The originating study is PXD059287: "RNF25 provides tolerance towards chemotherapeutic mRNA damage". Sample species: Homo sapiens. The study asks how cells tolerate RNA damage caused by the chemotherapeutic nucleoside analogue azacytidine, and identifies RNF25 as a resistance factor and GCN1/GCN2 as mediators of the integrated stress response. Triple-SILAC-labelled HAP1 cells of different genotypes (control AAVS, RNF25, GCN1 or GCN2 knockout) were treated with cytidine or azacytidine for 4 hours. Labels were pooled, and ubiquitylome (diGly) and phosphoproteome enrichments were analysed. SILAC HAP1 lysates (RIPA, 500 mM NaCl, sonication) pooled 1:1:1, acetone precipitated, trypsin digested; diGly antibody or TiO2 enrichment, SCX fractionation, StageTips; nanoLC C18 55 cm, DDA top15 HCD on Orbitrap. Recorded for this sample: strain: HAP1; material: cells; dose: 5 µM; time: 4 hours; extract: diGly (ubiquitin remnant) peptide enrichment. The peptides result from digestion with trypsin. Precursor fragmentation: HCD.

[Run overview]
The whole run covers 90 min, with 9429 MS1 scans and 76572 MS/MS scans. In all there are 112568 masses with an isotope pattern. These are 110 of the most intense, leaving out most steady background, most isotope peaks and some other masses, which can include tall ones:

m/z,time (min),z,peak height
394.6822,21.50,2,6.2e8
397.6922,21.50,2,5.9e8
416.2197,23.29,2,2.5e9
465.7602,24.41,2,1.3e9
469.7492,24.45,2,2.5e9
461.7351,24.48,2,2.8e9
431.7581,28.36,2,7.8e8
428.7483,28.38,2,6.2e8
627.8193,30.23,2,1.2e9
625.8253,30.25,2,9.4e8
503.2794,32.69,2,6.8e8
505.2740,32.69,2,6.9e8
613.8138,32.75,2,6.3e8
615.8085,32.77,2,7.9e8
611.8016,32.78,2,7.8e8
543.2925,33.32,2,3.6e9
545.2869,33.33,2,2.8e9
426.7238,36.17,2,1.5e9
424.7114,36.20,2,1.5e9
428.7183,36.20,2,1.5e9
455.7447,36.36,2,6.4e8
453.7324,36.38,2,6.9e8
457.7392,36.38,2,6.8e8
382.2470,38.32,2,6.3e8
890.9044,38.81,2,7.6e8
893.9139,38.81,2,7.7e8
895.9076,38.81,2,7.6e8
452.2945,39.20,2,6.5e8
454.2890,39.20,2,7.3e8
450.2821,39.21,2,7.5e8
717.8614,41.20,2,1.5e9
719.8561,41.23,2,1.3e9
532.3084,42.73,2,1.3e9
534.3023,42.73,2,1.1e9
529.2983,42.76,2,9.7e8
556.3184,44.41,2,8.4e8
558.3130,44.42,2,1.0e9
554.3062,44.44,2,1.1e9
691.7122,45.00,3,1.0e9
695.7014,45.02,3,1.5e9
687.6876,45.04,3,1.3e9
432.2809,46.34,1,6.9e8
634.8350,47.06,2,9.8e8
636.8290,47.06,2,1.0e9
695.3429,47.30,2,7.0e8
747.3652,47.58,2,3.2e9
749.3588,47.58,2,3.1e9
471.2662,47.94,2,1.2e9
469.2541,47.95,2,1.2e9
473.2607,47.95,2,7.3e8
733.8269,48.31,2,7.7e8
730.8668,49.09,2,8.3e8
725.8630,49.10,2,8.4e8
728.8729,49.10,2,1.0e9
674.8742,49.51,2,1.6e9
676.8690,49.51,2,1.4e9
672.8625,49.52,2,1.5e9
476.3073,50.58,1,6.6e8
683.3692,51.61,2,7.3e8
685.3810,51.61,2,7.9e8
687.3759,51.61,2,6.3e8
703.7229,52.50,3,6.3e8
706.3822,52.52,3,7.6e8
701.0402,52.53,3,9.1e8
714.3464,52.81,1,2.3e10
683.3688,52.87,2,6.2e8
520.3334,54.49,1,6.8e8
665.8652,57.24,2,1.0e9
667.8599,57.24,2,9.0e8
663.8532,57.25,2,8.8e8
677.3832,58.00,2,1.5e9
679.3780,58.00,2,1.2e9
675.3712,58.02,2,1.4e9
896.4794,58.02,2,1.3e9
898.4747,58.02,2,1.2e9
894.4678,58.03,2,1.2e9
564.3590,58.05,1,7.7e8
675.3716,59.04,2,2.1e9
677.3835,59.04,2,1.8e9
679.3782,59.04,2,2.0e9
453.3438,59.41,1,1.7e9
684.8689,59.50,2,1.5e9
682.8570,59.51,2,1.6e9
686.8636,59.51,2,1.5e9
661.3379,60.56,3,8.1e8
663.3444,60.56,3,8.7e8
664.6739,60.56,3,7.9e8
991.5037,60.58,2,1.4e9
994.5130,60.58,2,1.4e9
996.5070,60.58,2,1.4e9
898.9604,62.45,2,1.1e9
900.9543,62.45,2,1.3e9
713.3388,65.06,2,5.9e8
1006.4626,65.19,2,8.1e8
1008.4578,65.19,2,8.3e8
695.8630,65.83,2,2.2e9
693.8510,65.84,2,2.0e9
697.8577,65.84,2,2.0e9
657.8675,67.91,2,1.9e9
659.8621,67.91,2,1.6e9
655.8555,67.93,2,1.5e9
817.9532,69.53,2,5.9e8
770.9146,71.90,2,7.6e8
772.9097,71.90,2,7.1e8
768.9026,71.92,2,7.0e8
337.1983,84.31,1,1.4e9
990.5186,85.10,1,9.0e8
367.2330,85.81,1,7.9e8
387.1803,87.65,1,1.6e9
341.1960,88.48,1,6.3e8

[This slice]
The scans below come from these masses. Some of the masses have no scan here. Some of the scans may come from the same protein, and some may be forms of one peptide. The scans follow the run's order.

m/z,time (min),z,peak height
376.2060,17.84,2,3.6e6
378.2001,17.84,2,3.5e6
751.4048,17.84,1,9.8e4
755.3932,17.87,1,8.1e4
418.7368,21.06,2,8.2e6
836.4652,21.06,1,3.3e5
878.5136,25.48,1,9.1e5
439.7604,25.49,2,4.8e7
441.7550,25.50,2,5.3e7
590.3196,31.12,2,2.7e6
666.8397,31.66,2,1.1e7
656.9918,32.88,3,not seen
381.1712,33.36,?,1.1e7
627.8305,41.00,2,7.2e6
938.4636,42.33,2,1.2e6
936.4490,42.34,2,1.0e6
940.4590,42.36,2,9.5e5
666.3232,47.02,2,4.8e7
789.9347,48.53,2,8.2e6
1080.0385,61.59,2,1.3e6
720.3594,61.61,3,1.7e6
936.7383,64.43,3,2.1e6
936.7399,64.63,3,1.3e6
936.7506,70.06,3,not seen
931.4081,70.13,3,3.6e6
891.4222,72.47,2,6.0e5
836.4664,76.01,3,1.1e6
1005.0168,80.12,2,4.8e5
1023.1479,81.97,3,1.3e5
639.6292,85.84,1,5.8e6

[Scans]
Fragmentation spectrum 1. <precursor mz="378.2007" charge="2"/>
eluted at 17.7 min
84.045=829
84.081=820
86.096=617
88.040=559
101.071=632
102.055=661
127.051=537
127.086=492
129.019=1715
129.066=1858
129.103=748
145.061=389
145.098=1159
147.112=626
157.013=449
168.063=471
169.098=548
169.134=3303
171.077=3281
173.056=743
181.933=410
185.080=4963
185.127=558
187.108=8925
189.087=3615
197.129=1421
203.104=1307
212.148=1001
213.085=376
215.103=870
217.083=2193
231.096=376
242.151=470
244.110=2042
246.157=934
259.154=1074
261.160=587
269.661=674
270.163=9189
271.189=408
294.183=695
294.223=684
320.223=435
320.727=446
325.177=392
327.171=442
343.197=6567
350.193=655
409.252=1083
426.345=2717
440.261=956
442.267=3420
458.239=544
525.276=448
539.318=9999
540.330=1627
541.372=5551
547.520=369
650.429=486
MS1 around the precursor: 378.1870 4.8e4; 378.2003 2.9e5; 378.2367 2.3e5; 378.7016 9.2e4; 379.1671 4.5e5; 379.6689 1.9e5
Identified fragments: 185.127: y1 +R[Label:13C(6)15N(4)] | 242.151: y2 +G | 343.197: y3 +T | 442.267: y4 +V | 539.318: y5 +P | 270.163: y5^2 | 217.083: b2 +TD | 261.160: y5-H2O^2 | 189.087: a2 | 88.040: imm(D)
Peptide call: TDPVTGR[Label:13C(6)15N(4)], probability 0.99

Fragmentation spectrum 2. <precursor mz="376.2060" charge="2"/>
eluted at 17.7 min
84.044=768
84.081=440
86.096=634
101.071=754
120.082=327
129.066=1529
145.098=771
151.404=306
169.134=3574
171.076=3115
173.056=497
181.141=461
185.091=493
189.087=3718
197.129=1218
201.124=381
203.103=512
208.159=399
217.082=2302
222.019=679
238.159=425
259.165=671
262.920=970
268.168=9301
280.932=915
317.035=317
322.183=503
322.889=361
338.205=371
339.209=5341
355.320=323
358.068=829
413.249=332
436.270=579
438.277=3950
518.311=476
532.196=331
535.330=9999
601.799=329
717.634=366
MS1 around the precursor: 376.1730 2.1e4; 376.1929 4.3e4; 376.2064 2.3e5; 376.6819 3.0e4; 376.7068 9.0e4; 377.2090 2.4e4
Against scan 1, the neutral mass is about 3.99 Da lighter. The peaks in common include scan 1's b2. Moved by the same mass: scan 1's y1 to 181.141, y2 to 238.159, y3 to 339.209, y4 to 438.277, y5 to 535.330.
Identified fragments: 181.141: y1 +R[Label:13C(6)] | 238.159: y2 +G | 339.209: y3 +T | 438.277: y4 +V | 535.330: y5 +P | 268.168: y5^2 | 217.082: b2 +TD | 322.183: y3-NH3 | 259.165: y5-H2O^2 | 189.087: a2 | 169.134: int PV-CO | 197.129: int PV | 201.124: int VT
Peptide call: TDPVTGR[Label:13C(6)], probability 0.99

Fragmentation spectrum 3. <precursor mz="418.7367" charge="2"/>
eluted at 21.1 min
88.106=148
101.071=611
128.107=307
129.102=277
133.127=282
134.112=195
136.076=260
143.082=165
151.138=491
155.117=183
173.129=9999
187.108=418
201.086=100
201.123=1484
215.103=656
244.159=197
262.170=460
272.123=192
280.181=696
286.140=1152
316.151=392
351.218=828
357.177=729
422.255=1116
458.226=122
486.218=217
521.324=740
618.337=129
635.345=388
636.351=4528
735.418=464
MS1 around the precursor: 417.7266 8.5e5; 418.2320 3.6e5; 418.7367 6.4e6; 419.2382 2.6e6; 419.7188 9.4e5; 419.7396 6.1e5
Identified fragments: 151.138: y1 +K[Label:2H(4)] | 280.181: y2 +E | 351.218: y3 +A | 422.255: y4 +A | 521.324: y5 +V | 636.351: y6 +D | 735.418: y7 +V | 201.123: b2 +TV | 316.151: b3 +D | 133.127: y1-H2O | 134.112: y1-NH3 | 262.170: y2-H2O | 618.337: y6-H2O | 173.129: a2 | 143.082: int AA | 187.108: int VD-CO | 201.086: int AE | 215.103: int VD | 272.123: int AAE | 286.140: int DVA | 357.177: int DVAA
Peptide call: TVDVAAEK[Label:2H(4)], probability 0.99

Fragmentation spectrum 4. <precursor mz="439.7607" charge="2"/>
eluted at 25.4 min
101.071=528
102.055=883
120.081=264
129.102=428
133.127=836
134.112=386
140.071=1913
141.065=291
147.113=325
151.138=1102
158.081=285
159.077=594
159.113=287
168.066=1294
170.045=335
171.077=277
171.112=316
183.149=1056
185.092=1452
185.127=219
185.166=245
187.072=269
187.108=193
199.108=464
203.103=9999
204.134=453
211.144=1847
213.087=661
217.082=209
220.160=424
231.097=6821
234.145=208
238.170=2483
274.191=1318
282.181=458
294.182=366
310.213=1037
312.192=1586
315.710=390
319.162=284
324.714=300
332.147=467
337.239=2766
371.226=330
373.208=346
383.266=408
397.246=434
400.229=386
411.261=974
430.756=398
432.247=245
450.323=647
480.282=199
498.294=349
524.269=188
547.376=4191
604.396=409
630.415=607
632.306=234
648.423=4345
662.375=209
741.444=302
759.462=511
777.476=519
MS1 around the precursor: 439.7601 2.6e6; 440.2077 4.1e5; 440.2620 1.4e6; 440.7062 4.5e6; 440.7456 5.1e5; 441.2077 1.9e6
Identified fragments: 151.138: y1 +K[Label:2H(4)] | 238.170: y2 +S | 337.239: y3 +V | 450.323: y4 +I | 547.376: y5 +P | 274.191: y5^2 | 648.423: y6 +T | 324.714: y6^2 | 231.097: b2 +TE | 332.147: b3 +T | 133.127: y1-H2O | 134.112: y1-NH3 | 220.160: y2-H2O | 630.415: y6-H2O | 315.710: y6-H2O^2 | 759.462: y7-H2O | 213.087: b2-H2O | 524.269: b5-H2O | 203.103: a2 | 430.756: p-H2O^2 | 159.113: int VS-CO | 171.112: int TP-CO | 183.149: int PI-CO | 187.108: int VS | 199.108: int TP | 211.144: int PI | 294.182: int TPI-H2O | 310.213: int PIV | 312.192: int TPI | 397.246: int PIVS | 411.261: int TPIV | 102.055: imm(E)
Peptide call: TETPIVSK[Label:2H(4)], probability 0.99

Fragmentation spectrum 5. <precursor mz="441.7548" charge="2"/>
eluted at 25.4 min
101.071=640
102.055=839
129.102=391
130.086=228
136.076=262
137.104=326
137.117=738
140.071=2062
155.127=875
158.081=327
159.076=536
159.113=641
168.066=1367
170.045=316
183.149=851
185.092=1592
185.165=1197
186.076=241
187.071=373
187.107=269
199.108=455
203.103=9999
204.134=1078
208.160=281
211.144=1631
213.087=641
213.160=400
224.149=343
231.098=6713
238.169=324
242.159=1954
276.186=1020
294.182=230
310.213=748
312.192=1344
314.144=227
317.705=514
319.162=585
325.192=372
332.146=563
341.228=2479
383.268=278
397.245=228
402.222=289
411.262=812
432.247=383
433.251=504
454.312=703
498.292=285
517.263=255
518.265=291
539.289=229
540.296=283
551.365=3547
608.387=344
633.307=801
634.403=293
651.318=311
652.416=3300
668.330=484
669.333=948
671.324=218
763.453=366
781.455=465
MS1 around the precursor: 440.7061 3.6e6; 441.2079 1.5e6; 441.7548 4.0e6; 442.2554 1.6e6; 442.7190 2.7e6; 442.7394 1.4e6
Relative to scan 4, the neutral mass is about 3.99 Da heavier. Shared peaks include that scan's b2 and b3. Shifted by that mass: scan 4's y1 to 155.127, y2 to 242.159, y3 to 341.228, y4 to 454.312, y5 to 551.365.
Identified fragments: 155.127: y1 +K[Label:13C(6)15N(2)] | 242.159: y2 +S | 341.228: y3 +V | 454.312: y4 +I | 551.365: y5 +P | 276.186: y5^2 | 652.416: y6 +T | 781.455: y7 +E | 231.098: b2 +TE | 332.146: b3 +T | 137.117: y1-H2O | 224.149: y2-H2O | 634.403: y6-H2O | 317.705: y6-H2O^2 | 213.087: b2-H2O | 203.103: a2 | 159.113: int VS-CO | 183.149: int PI-CO | 185.165: int IV-CO | 187.107: int VS | 199.108: int TP | 211.144: int PI | 213.160: int IV | 294.182: int TPI-H2O | 310.213: int PIV | 312.192: int TPI | 397.245: int PIVS | 411.262: int TPIV | 102.055: imm(E)
Peptide call: TETPIVSK[Label:13C(6)15N(2)], probability 0.99

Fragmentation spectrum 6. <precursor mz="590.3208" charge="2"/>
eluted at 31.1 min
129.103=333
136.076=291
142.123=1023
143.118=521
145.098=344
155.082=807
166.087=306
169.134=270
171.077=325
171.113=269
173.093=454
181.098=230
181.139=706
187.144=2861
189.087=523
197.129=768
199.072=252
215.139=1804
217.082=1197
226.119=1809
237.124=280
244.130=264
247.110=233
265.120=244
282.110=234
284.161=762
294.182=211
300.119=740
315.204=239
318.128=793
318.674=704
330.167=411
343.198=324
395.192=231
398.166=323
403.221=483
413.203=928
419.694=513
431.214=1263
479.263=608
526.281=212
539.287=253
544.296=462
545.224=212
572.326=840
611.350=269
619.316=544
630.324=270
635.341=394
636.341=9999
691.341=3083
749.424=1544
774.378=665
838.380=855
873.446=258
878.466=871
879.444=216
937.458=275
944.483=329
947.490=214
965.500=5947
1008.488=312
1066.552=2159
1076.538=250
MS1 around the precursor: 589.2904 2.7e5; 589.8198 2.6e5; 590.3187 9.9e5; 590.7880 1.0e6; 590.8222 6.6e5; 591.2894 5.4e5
Identified fragments: 181.139: y1 +R[Label:13C(6)] | 539.287: y4 +QTE | 636.341: y5 +P | 318.674: y5^2 | 749.424: y6 +I | 878.466: y7 +E | 965.500: y8 +S | 1066.552: y9 +T | 215.139: b2 +IT | 431.214: b4 +SE | 544.296: b5 +I | 619.316: y5-NH3 | 947.490: y8-H2O | 197.129: b2-H2O | 284.161: b3-H2O | 413.203: b4-H2O | 526.281: b5-H2O | 187.144: a2 | 403.221: a4 | 171.077: int TS-H2O | 189.087: int TS | 199.072: int SE-H2O | 217.082: int SE | 226.119: int PQ | 300.119: int TSE-H2O | 318.128: int TSE | 330.167: int SEI
Peptide call: ITSEIPQTER[Label:13C(6)], probability 0.99

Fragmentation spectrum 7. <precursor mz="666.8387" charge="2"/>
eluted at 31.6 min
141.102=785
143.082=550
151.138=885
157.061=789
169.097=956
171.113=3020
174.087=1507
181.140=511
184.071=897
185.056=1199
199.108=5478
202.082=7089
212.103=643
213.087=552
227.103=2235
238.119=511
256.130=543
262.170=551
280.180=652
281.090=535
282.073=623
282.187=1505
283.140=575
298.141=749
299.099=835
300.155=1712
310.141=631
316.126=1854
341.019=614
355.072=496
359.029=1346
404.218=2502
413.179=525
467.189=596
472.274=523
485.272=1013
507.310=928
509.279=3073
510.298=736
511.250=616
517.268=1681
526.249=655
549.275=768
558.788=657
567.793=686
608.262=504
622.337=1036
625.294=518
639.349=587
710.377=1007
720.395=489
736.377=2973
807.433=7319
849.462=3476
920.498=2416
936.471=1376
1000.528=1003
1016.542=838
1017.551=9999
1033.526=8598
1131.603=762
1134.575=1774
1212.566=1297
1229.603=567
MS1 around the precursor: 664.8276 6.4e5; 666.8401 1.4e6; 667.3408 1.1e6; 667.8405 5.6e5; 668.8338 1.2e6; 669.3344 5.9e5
Identified fragments: 151.138: y1 +K[Label:2H(4)] | 280.180: y2 +E | 507.310: y4 +NL | 622.337: y5 +D | 736.377: y6 +N | 849.462: y7 +L | 920.498: y8 +A | 1017.551: y9 +P | 509.279: y9^2 | 1131.603: y10 +N | 202.082: b2 +NS | 316.126: b3 +N | 413.179: b4 +P | 262.170: y2-H2O | 1000.528: y9-NH3 | 184.071: b2-H2O | 185.056: b2-NH3 | 299.099: b3-NH3 | 467.189: b5-NH3 | 174.087: a2 | 141.102: int PA-CO | 169.097: int PA | 212.103: int NP | 283.140: int NPA | 511.250: int PALND | 625.294: int PALNDN
Peptide call: NSNPALNDNLEK[Label:2H(4)], probability 0.99

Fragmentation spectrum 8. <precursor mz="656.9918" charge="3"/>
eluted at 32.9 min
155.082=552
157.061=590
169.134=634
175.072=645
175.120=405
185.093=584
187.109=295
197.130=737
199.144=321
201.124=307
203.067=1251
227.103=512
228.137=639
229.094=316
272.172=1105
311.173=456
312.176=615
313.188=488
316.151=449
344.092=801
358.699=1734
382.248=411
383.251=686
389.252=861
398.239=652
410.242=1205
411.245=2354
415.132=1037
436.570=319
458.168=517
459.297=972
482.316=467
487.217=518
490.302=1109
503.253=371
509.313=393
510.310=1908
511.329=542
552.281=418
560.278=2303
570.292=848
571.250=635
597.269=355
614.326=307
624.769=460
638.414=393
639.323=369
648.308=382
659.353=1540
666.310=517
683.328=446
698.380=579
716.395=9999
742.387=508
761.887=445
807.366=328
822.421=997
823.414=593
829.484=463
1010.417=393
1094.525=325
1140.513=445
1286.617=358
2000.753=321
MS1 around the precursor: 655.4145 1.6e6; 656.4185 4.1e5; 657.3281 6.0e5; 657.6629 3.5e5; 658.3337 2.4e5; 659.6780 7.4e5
Identified fragments: 389.252: y2 +K[GG]K | 490.302: y3 +T | 716.395: y5 +PE | 358.699: y5^2 | 829.484: y6 +I | 1286.617: y10 | 203.067: b2 +SD | 316.151: b3 +L | 487.217: b5 +NG | 683.328: b7 +PV | 1140.513: b11 | 698.380: y5-H2O | 761.887: y13-NH3^2 | 666.310: b7-NH3 | 175.072: a2 | 570.292: int PETK[GG]
Peptide call: SDLNGPVDNNNIPETK[GG]K, probability 0.85; else SDLNGPVDNNNIPETKK[GG], probability 0.10

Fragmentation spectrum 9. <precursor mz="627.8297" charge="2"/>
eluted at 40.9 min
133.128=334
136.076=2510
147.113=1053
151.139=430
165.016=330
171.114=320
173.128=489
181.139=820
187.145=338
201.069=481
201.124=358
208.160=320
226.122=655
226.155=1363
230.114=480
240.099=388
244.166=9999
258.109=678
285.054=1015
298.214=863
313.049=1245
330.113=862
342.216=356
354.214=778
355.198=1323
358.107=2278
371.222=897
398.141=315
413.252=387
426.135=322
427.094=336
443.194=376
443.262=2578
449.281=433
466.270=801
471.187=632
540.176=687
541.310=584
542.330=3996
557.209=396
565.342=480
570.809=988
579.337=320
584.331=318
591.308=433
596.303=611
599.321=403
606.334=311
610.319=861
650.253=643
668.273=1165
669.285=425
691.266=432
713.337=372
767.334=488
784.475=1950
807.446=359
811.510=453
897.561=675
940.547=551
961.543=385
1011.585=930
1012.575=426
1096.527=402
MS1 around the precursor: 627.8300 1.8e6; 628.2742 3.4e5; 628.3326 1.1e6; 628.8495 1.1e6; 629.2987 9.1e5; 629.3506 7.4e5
Identified fragments: 147.113: y1 +K | 244.166: y2 +P | 443.262: y4 +AQ | 542.330: y5 +V | 784.475: y6 +K[+114.0429] | 897.561: y7 +I | 449.281: y7^2 | 358.107: b2 +C[+125.0477]E | 471.187: b3 +I | 713.337: b4 +K[+114.0429] | 226.155: y2-H2O | 354.214: y3-H2O | 355.198: y3-NH3 | 201.069: a1 | 330.113: a2 | 443.194: a3 | 171.114: int VA | 342.216: int K[+114.0429]V | 413.252: int K[+114.0429]VA | 541.310: int K[+114.0429]VAQ
Peptide call: C[+125.0477]EIK[+114.0429]VAQPK, probability 0.90

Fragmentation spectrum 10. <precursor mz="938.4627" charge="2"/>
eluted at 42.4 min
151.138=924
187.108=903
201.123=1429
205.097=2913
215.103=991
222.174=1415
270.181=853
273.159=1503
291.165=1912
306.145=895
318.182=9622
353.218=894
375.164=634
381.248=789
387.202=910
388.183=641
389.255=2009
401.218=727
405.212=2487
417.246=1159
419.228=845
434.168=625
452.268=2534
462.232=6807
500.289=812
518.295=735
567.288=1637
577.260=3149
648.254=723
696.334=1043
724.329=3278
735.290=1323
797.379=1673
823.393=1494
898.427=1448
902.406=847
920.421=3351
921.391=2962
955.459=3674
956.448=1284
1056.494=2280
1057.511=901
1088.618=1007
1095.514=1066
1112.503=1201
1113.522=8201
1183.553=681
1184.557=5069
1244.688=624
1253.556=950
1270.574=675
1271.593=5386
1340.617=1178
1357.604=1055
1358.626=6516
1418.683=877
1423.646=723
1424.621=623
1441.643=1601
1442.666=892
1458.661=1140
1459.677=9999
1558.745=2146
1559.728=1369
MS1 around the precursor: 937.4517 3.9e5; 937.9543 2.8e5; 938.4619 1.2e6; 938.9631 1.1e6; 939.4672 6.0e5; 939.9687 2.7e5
Identified fragments: 151.138: y1 +K[Label:2H(4)] | 222.174: y2 +A | 452.268: y4 +TE | 567.288: y5 +D | 696.334: y6 +E | 797.379: y7 +T | 898.427: y8 +T | 955.459: y9 +G | 1056.494: y10 +T | 1113.522: y11 +G | 1184.557: y12 +A | 1271.593: y13 +S | 1358.626: y14 +S | 1459.677: y15 +T | 1558.745: y16 +V | 205.097: b2 +FG | 318.182: b3 +I | 417.246: b4 +V | 518.295: b5 +T | 1095.514: y11-H2O | 1253.556: y13-H2O | 1340.617: y14-H2O | 1441.643: y15-H2O | 1442.666: y15-NH3 | 500.289: b5-H2O | 389.255: a4 | 201.123: int VT | 270.181: int GIV
Peptide call: FGIVTSSAGTGTTEDTEAK[Label:2H(4)], probability 0.99

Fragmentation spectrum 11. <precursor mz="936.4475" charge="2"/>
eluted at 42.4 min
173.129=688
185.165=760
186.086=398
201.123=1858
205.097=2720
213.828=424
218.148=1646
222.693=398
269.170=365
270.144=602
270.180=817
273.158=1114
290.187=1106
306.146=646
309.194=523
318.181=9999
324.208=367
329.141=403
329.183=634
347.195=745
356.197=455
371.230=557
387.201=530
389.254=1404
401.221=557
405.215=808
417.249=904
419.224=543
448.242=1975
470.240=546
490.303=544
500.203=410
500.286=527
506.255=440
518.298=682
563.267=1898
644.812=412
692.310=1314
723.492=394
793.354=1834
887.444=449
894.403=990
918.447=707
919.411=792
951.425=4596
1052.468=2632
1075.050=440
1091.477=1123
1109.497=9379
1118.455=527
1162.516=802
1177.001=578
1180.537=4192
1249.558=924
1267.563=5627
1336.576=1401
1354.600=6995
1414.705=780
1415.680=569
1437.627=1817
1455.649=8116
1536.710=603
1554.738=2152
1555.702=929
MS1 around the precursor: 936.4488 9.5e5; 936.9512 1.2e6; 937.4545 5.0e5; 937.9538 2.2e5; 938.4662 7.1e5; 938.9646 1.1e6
Compared with scan 10, this peptide measures about 4.03 Da lighter. Recurring here: that scan's b2, b3, b4 and b5. Moved by the same mass: scan 10's y2 to 218.148, y4 to 448.242, y5 to 563.267, y6 to 692.310, y7 to 793.354.
Identified fragments: 218.148: y2 +AK | 347.195: y3 +E | 448.242: y4 +T | 563.267: y5 +D | 692.310: y6 +E | 793.354: y7 +T | 894.403: y8 +T | 951.425: y9 +G | 1052.468: y10 +T | 1109.497: y11 +G | 1180.537: y12 +A | 1267.563: y13 +S | 1354.600: y14 +S | 1455.649: y15 +T | 1554.738: y16 +V | 205.097: b2 +FG | 318.181: b3 +I | 417.249: b4 +V | 518.298: b5 +T | 201.123: y2-NH3 | 329.183: y3-H2O | 1091.477: y11-H2O | 1162.516: y12-H2O | 1249.558: y13-H2O | 1336.576: y14-H2O | 1437.627: y15-H2O | 1536.710: y16-H2O | 500.286: b5-H2O | 290.187: a3 | 389.254: a4 | 490.303: a5 | 270.180: int GIV | 371.230: int GIVT
Peptide call: FGIVTSSAGTGTTEDTEAK, probability 0.99

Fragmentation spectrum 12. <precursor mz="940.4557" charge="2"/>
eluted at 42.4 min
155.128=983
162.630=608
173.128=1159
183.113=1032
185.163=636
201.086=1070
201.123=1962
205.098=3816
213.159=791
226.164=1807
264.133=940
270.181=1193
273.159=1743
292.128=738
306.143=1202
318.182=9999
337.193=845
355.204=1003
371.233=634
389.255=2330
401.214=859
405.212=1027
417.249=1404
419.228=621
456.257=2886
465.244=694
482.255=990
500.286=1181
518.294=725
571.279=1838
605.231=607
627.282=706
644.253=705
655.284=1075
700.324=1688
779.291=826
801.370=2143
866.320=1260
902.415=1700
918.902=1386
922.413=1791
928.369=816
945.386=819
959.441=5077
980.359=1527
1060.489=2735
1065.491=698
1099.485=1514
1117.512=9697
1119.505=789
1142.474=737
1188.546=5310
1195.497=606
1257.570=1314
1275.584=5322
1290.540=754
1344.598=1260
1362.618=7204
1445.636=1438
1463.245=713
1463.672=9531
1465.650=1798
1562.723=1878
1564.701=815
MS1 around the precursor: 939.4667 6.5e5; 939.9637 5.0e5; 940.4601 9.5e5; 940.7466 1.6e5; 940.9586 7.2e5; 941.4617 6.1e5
Against scan 11, the neutral mass is about 8.02 Da heavier. The peaks in common include scan 11's b2, b3, b4 and b5. Shifted by that mass: that scan's y2 to 226.164, y3 to 355.204, y4 to 456.257, y5 to 571.279, y6 to 700.324.
Identified fragments: 155.128: y1 +K[Label:13C(6)15N(2)] | 226.164: y2 +A | 355.204: y3 +E | 456.257: y4 +T | 571.279: y5 +D | 700.324: y6 +E | 801.370: y7 +T | 902.415: y8 +T | 959.441: y9 +G | 1060.489: y10 +T | 1117.512: y11 +G | 1188.546: y12 +A | 1275.584: y13 +S | 1362.618: y14 +S | 1463.672: y15 +T | 1562.723: y16 +V | 205.098: b2 +FG | 318.182: b3 +I | 417.249: b4 +V | 518.294: b5 +T | 337.193: y3-H2O | 1099.485: y11-H2O | 1257.570: y13-H2O | 1344.598: y14-H2O | 1445.636: y15-H2O | 500.286: b5-H2O | 389.255: a4 | 173.128: int VT-CO | 183.113: int VT-H2O | 185.163: int IV-CO | 201.086: int EA | 201.123: int VT | 213.159: int IV | 270.181: int GIV
Peptide call: FGIVTSSAGTGTTEDTEAK[Label:13C(6)15N(2)], probability 0.99

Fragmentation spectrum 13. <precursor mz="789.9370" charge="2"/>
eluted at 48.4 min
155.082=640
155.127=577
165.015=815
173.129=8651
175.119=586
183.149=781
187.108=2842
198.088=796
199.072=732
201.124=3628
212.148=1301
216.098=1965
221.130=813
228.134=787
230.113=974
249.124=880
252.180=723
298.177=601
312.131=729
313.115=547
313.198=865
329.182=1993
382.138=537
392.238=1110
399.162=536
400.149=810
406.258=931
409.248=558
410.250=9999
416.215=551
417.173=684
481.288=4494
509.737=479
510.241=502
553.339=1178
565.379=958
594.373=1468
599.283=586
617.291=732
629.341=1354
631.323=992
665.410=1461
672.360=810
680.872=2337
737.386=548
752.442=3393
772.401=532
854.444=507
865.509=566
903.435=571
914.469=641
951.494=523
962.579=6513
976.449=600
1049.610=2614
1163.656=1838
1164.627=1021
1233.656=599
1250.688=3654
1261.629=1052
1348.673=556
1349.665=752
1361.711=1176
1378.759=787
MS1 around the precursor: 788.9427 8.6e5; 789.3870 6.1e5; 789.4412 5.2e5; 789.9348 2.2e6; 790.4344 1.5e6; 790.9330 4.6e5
Identified fragments: 155.127: y1 +K[Label:13C(6)15N(2)] | 212.148: y2 +G | 313.198: y3 +T | 410.250: y4 +P | 481.288: y5 +A | 594.373: y6 +L | 665.410: y7 +A | 752.442: y8 +S | 962.579: y10 +PI | 1049.610: y11 +S | 1163.656: y12 +N | 1250.688: y13 +S | 1378.759: y14 +Q | 201.124: b2 +TV | 329.182: b3 +Q | 416.215: b4 +S | 617.291: b6 +NS | 914.469: b9 +PIS | 392.238: y4-H2O | 1233.656: y13-NH3 | 1361.711: y14-NH3 | 680.872: y14-H2O^2 | 599.283: b6-H2O | 173.129: a2 | 198.088: int QS-H2O | 216.098: int QS | 228.134: int VQ | 298.177: int SPI | 417.173: int QSNS | 553.339: int PISALA
Peptide call: TVQSNSPISALAPTGK[Label:13C(6)15N(2)], probability 0.99

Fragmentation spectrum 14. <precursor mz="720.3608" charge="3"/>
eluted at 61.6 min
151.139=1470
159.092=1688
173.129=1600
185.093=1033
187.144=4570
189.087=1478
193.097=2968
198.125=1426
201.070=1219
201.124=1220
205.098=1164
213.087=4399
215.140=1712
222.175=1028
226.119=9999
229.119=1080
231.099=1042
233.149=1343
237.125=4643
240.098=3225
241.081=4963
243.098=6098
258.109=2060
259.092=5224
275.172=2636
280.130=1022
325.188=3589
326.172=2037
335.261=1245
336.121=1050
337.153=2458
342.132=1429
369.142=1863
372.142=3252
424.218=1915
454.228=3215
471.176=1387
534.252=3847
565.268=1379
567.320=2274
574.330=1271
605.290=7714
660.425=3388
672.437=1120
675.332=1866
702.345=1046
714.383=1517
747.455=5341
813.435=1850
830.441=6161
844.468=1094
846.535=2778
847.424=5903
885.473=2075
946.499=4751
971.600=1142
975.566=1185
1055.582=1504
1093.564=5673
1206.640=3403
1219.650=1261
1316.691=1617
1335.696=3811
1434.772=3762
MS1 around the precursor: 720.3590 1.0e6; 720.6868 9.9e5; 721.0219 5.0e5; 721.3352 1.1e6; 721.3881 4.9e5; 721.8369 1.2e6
Identified fragments: 275.172: y3 +GAK | 534.252: y6 +GSD | 605.290: y7 +A | 847.424: y8 +K[GG] | 424.218: y8^2 | 946.499: y9 +V | 1093.564: y10 +F | 1206.640: y11 +L | 1335.696: y12 +E | 1434.772: y13 +V | 830.441: y15^2 +PQ | 243.098: b2 +[Acetyl]-AE | 372.142: b3 +E | 201.124: y2-NH3 | 885.473: y16-H2O^2 | 325.188: int PQV | 454.228: int PQVE | 714.383: int PQVELF
Peptide call: [Acetyl]-AEEQPQVELFVK[GG]AGSDGAK, probability 0.99

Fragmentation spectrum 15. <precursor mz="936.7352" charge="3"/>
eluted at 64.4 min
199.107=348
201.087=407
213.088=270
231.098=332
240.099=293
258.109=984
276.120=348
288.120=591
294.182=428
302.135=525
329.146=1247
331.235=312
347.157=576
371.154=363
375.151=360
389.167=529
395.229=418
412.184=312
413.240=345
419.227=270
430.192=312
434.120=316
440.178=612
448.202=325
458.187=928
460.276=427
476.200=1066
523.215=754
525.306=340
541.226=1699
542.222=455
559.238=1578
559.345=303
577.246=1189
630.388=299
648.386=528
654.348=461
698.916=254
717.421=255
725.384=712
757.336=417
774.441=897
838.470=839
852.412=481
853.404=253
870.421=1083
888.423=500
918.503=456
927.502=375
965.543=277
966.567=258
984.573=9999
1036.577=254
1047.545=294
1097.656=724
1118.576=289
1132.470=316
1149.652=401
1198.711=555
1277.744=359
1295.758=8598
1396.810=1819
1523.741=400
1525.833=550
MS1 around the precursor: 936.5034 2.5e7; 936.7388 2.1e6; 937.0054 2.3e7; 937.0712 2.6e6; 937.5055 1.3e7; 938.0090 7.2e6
Identified fragments: 419.227: y3 +ASK[GG] | 774.441: y6 +KIN | 918.503: y8 +GS | 1047.545: y9 +E | 1118.576: y10 +A | 1523.741: y13 +EEF | 434.120: b3 +[Acetyl]-M[Oxidation]ED
Peptide call: [Acetyl]-M[Oxidation]EDMNEYSNIEEFAEGSKINASK[GG], probability 0.85

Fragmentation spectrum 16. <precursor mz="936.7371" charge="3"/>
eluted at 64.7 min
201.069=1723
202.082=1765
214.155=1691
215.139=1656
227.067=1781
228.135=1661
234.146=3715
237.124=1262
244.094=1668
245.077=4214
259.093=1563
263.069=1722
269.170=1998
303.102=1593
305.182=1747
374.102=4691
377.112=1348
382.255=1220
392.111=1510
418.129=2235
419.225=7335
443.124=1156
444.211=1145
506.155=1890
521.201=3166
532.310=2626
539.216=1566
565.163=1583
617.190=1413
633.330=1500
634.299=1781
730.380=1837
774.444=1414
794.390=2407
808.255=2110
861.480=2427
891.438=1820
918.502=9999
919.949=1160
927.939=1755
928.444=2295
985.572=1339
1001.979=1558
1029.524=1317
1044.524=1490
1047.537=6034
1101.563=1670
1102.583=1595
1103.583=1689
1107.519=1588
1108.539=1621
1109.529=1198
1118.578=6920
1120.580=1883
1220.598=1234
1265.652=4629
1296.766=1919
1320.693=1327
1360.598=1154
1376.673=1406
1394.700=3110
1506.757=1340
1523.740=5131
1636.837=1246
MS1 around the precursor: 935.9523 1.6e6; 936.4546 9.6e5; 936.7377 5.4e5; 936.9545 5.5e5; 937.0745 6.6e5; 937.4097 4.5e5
Same precursor as scan 15 and at about the same time. A modification may sit on another residue here, which would move the fragments between the two sites. The peaks in common include that scan's y6, y8, y9, y10 and y13.
Identified fragments: 234.146: y2 +SK | 305.182: y3 +A | 419.225: y4 +N | 532.310: y5 +I | 774.444: y6 +K[GG] | 861.480: y7 +S | 918.502: y8 +G | 1047.537: y9 +E | 1118.578: y10 +A | 1265.652: y11 +F | 633.330: y11^2 | 1394.700: y12 +E | 1523.740: y13 +E | 1636.837: y14 +I | 303.102: b2 +[Acetyl]-ME | 418.129: b3 +D | 565.163: b4 +M[Oxidation] | 808.255: b6 +NE | 1029.524: y9-H2O | 1101.563: y10-NH3 | 1376.673: y12-H2O | 202.082: int SN | 227.067: int ED-H2O | 228.135: int NI | 244.094: int NE | 245.077: int ED | 259.093: int EE | 263.069: int DM[Oxidation] | 374.102: int EDM[Oxidation]-H2O | 377.112: int DM[Oxidation]N | 392.111: int EDM[Oxidation] | 444.211: int SNIE | 506.155: int EDM[Oxidation]N
Peptide call: [Acetyl]-MEDM[Oxidation]NEYSNIEEFAEGSK[GG]INASK, probability 0.99

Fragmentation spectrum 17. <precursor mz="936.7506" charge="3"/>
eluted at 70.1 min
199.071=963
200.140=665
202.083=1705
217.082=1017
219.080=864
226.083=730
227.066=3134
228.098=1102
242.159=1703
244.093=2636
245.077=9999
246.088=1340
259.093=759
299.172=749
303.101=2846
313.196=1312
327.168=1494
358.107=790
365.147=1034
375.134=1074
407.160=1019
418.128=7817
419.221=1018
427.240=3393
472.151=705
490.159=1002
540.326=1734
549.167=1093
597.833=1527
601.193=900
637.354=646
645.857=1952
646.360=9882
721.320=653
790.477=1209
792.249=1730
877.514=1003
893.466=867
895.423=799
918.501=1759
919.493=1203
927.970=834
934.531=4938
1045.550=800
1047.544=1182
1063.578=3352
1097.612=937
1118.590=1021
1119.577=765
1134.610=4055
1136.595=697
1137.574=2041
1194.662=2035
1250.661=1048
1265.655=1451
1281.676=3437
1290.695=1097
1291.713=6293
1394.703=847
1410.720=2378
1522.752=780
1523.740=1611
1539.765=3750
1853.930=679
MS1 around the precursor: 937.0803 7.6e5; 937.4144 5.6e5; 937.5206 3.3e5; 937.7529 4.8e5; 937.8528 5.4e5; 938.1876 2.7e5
Same precursor as scan 16, but 5 min later. A modification may sit on another residue here, which would move the fragments between the two sites. Shared peaks include that scan's b2, b3, y8, y9, y10, y11, y12 and y13.
Identified fragments: 419.221: y3 +ASK[GG] | 646.360: y5 +IN | 918.501: y8 +GSK | 1047.544: y9 +E | 1118.590: y10 +A | 1265.655: y11 +F | 1394.703: y12 +E | 1523.740: y13 +E | 303.101: b2 +[Acetyl]-ME | 418.128: b3 +D | 299.172: int INA | 365.147: int YSN | 407.160: int NEY
Peptide call: [Acetyl]-MEDM[Oxidation]NEYSNIEEFAEGSKINASK[GG], probability 0.80; else [Acetyl]-MEDM[Oxidation]NEYSNIEEFAEGSK[GG]INASK, probability 0.10

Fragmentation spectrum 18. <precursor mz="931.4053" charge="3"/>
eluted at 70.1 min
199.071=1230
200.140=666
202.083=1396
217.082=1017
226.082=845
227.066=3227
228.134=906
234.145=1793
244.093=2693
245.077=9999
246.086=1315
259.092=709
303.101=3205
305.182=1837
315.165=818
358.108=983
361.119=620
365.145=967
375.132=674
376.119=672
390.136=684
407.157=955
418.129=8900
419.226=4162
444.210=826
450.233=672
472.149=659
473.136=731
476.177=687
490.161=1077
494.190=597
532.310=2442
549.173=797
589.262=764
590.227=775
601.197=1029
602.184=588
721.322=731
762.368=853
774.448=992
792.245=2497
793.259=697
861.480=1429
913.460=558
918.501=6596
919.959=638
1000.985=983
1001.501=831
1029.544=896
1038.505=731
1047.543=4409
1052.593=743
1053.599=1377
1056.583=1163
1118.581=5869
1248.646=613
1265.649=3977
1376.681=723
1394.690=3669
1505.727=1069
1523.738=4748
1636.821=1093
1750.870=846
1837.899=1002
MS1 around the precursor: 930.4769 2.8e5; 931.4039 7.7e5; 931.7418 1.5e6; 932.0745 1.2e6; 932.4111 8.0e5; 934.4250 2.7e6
Compared with scan 15, this peptide measures about 15.99 Da lighter. Shared peaks include that scan's y6, y8, y9, y10 and y13. Shifted by that mass: scan 15's b3 to 418.129.
Identified fragments: 234.145: y2 +SK | 305.182: y3 +A | 419.226: y4 +N | 532.310: y5 +I | 774.448: y6 +K[GG] | 861.480: y7 +S | 918.501: y8 +G | 1047.543: y9 +E | 1118.581: y10 +A | 1265.649: y11 +F | 1394.690: y12 +E | 1523.738: y13 +E | 762.368: y13^2 | 1636.821: y14 +I | 1750.870: y15 +N | 1837.899: y16 +S | 1000.985: y17^2 +Y | 303.101: b2 +[Acetyl]-ME | 418.129: b3 +D | 549.173: b4 +M | 1376.681: y12-H2O | 1505.727: y13-H2O | 390.136: a3 | 200.140: int NI-CO | 202.083: int SN | 217.082: int ED-CO | 226.082: int NE-H2O | 227.066: int ED-H2O | 228.134: int NI | 244.093: int NE | 245.077: int ED | 259.092: int EE | 315.165: int SNI | 358.108: int EDM-H2O | 361.119: int DMN | 365.145: int YSN | 375.132: int MNE | 376.119: int EDM | 407.157: int NEY | 444.210: int SNIE | 490.161: int EDMN | 494.190: int NEYS
Peptide call: [Acetyl]-MEDMNEYSNIEEFAEGSK[GG]INASK, probability 0.99

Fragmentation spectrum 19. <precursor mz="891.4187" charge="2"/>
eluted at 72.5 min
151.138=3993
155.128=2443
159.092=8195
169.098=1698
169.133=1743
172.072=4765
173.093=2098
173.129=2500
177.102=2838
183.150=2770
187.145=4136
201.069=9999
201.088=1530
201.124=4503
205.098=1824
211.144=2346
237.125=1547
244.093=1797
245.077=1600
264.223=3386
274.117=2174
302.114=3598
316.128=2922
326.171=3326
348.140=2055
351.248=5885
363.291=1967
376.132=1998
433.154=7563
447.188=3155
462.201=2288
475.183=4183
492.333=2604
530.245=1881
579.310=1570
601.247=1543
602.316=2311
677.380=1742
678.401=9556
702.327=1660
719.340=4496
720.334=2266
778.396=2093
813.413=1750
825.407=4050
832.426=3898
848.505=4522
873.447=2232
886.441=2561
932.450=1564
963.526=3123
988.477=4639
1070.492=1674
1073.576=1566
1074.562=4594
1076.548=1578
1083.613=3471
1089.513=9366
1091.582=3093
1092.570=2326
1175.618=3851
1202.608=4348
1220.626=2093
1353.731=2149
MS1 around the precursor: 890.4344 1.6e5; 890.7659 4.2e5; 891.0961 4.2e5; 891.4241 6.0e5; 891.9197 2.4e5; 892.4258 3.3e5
Identified fragments: 155.128: y1 +K[+8.0142] | 351.248: y3 +PV | 825.407: y7 | 988.477: y8 +Y | 1089.513: y9 +T | 1202.608: y10 +I | 205.098: b2 +GF | 433.154: b3 +C[+125.0477] | 177.102: a2 | 326.171: int EPV
Peptide call: GFC[+125.0477]FITYTDEEPVK[+8.0142], probability 0.90

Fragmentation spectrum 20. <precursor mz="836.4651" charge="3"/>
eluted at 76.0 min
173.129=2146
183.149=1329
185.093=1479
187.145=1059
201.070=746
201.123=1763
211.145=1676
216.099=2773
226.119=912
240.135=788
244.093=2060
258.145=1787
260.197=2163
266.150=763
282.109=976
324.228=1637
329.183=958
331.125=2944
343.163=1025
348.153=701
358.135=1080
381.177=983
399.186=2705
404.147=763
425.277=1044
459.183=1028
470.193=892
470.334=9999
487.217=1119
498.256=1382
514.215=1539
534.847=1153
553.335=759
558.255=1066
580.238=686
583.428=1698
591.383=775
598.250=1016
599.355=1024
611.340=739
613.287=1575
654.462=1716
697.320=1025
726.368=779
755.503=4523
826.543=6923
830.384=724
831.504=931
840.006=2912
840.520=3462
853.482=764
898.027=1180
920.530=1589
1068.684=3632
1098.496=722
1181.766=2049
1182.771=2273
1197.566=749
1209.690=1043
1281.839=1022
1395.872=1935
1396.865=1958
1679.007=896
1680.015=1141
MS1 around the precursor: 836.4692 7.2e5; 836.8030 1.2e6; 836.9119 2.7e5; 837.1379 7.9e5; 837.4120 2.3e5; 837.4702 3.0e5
Identified fragments: 260.197: y2 +LK | 187.145: y3^2 +L | 470.334: y4 +P | 583.428: y5 +L | 654.462: y6 +A | 755.503: y7 +T | 826.543: y8 +A | 1068.684: y9 +K[GG] | 534.847: y9^2 | 1181.766: y10 +L | 591.383: y10^2 | 1395.872: y12 +DV | 1679.007: y15 +PSV | 840.006: y15^2 | 258.145: b3 +GVT | 487.217: b5 +ND | 831.504: y15-NH3^2 | 240.135: b3-H2O | 470.193: b5-NH3 | 598.250: b6-NH3 | 697.320: b7-NH3 | 173.129: int VT-CO | 183.149: int LP-CO | 185.093: int PS | 201.123: int VT | 211.145: int LP | 216.099: int TN | 244.093: int DQ | 324.228: int LPL | 331.125: int TND | 343.163: int DQV | 358.135: int NDQ | 399.186: int VDPS | 459.183: int TNDQ | 498.256: int PSVDV | 611.340: int PSVDVL | 1182.771: y10 iso1 | 1396.865: y12 iso1 | 1680.015: y15 iso1
Peptide call: GVTNDQVDPSVDVLK[GG]ATALPLLK, probability 0.99

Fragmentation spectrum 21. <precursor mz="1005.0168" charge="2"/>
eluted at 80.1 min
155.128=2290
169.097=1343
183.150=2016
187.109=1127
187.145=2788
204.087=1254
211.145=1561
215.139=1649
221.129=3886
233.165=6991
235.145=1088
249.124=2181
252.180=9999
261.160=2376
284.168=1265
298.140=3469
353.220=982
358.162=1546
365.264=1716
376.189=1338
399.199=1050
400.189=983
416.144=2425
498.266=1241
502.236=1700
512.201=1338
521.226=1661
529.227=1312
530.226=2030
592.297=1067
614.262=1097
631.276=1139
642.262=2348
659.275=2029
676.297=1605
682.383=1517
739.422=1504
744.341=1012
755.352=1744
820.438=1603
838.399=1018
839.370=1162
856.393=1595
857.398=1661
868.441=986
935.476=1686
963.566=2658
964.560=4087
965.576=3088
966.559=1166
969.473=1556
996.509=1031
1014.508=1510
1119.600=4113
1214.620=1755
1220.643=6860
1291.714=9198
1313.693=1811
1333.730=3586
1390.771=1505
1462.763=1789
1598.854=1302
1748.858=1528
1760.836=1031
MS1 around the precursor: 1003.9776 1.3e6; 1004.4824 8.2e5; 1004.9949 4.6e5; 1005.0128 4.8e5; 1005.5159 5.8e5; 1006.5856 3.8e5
Identified fragments: 155.128: y1 +K[+8.0142] | 252.180: y2 +P | 365.264: y3 +L | 935.476: y7 | 1119.600: y9 +LA | 1220.643: y10 +T | 1333.730: y11 +L | 1462.763: y12 +E | 1748.858: y15 +DGN | 261.160: b2 +FL | 376.189: b3 +D | 676.297: b6 +GNE | 530.226: b5-NH3 | 659.275: b6-NH3 | 233.165: a2 | 996.509: p-NH3^2 | 416.144: int DGNE
Peptide call: FLDGNELTLADC[+125.0477]NLLPK[+8.0142], probability 0.90

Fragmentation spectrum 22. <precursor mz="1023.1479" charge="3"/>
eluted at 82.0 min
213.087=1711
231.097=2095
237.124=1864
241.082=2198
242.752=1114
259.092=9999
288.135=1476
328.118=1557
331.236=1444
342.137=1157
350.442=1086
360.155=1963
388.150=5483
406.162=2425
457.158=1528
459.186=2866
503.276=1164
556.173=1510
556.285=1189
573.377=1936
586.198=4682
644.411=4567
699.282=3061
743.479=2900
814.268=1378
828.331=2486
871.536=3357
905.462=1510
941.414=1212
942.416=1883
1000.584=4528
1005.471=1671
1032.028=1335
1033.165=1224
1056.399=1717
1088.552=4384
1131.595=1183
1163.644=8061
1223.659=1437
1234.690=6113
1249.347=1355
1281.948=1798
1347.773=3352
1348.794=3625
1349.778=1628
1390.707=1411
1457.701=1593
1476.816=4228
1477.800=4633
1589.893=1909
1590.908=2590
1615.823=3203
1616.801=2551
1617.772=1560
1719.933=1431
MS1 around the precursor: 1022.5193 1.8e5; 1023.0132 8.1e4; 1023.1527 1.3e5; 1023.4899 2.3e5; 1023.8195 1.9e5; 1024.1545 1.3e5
Identified fragments: 331.236: y3 +ALK | 573.377: y4 +K[+114.0429] | 644.411: y5 +A | 743.479: y6 +V | 871.536: y7 +Q | 1000.584: y8 +E | 1163.644: y9 +Y | 1234.690: y10 +A | 1347.773: y11 +L | 1476.816: y12 +E | 1589.893: y13 +I | 259.092: b2 +EE | 406.162: b3 +F | 241.082: b2-H2O | 388.150: b3-H2O | 459.186: b4-H2O | 231.097: a2 | 213.087: int PD | 328.118: int PDD | 457.158: int PDDE | 556.173: int C[+125.0477]PDD | 586.198: int PDDEE | 699.282: int PDDEEI | 1590.908: y13 iso1
Peptide call: EEFASTC[+125.0477]PDDEEIELAYEQVAK[+114.0429]ALK, probability 0.90

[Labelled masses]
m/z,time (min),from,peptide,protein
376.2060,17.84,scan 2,TDPVTGR[Label:13C(6)],HNRNPDL
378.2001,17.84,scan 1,TDPVTGR[Label:13C(6)15N(4)],HNRNPDL
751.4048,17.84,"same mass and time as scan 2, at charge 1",TDPVTGR[Label:13C(6)],HNRNPDL
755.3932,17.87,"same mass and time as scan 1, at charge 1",TDPVTGR[Label:13C(6)15N(4)],HNRNPDL
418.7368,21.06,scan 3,TVDVAAEK[Label:2H(4)],SARNP
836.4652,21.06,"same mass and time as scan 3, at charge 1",TVDVAAEK[Label:2H(4)],SARNP
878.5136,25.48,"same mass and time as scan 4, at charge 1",TETPIVSK[Label:2H(4)],VAPB
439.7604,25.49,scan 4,TETPIVSK[Label:2H(4)],VAPB
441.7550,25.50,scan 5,TETPIVSK[Label:13C(6)15N(2)],VAPB
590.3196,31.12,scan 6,ITSEIPQTER[Label:13C(6)],SARNP
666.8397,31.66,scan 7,NSNPALNDNLEK[Label:2H(4)],CLIC1
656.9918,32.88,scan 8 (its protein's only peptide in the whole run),SDLNGPVDNNNIPETK[GG]K (site uncertain),APBA2 (rests on one peptide)
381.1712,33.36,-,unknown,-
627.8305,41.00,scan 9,C[+125.0477]EIK[+114.0429]VAQPK,HNRNPDL (or a close relative)
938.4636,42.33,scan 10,FGIVTSSAGTGTTEDTEAK[Label:2H(4)],SARNP
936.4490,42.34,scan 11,FGIVTSSAGTGTTEDTEAK,SARNP
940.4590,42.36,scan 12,FGIVTSSAGTGTTEDTEAK[Label:13C(6)15N(2)],SARNP
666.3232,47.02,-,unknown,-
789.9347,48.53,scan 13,TVQSNSPISALAPTGK[Label:13C(6)15N(2)],VAPB
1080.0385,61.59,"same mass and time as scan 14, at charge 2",[Acetyl]-AEEQPQVELFVK[GG]AGSDGAK,CLIC1
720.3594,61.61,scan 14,[Acetyl]-AEEQPQVELFVK[GG]AGSDGAK,CLIC1
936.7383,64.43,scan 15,[Acetyl]-M[Oxidation]EDMNEYSNIEEFAEGSKINASK[GG],HNRNPDL
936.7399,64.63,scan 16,[Acetyl]-MEDM[Oxidation]NEYSNIEEFAEGSK[GG]INASK,HNRNPDL
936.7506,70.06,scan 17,[Acetyl]-MEDM[Oxidation]NEYSNIEEFAEGSKINASK[GG] (site uncertain),HNRNPDL
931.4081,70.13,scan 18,[Acetyl]-MEDMNEYSNIEEFAEGSK[GG]INASK,HNRNPDL
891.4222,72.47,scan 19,GFC[+125.0477]FITYTDEEPVK[+8.0142],HNRNPDL
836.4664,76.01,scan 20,GVTNDQVDPSVDVLK[GG]ATALPLLK,RCL1
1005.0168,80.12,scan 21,FLDGNELTLADC[+125.0477]NLLPK[+8.0142],CLIC1
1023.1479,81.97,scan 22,EEFASTC[+125.0477]PDDEEIELAYEQVAK[+114.0429]ALK,CLIC1
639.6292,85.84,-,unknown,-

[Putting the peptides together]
- Scans 1, 2, 9, 15, 16, 17, 18 and 19: 4 peptides of Heterogeneous nuclear ribonucleoprotein D-like (HNRNPDL, O14979). These scans cover residues 120-142, 181-187, 275-288 and 303-311 of its 420 residues. 1 of the peptides could also come from a close relative.
- Scans 3, 6, 10, 11 and 12: 3 peptides of SAP domain-containing ribonucleoprotein (SARNP, P82979). These scans cover residues 81-88, 93-102 and 181-199 of its 210 residues.
- Scans 4, 5 and 13: 2 peptides of Vesicle-associated membrane protein-associated protein B/C (VAPB, O95292). These scans cover residues 148-155 and 201-216 of its 243 residues.
- Scans 7, 14, 21 and 22: 4 peptides of Chloride intracellular channel protein 1 (CLIC1, O00299). These scans cover residues 2-20, 120-131, 167-183 and 217-241 of its 241 residues.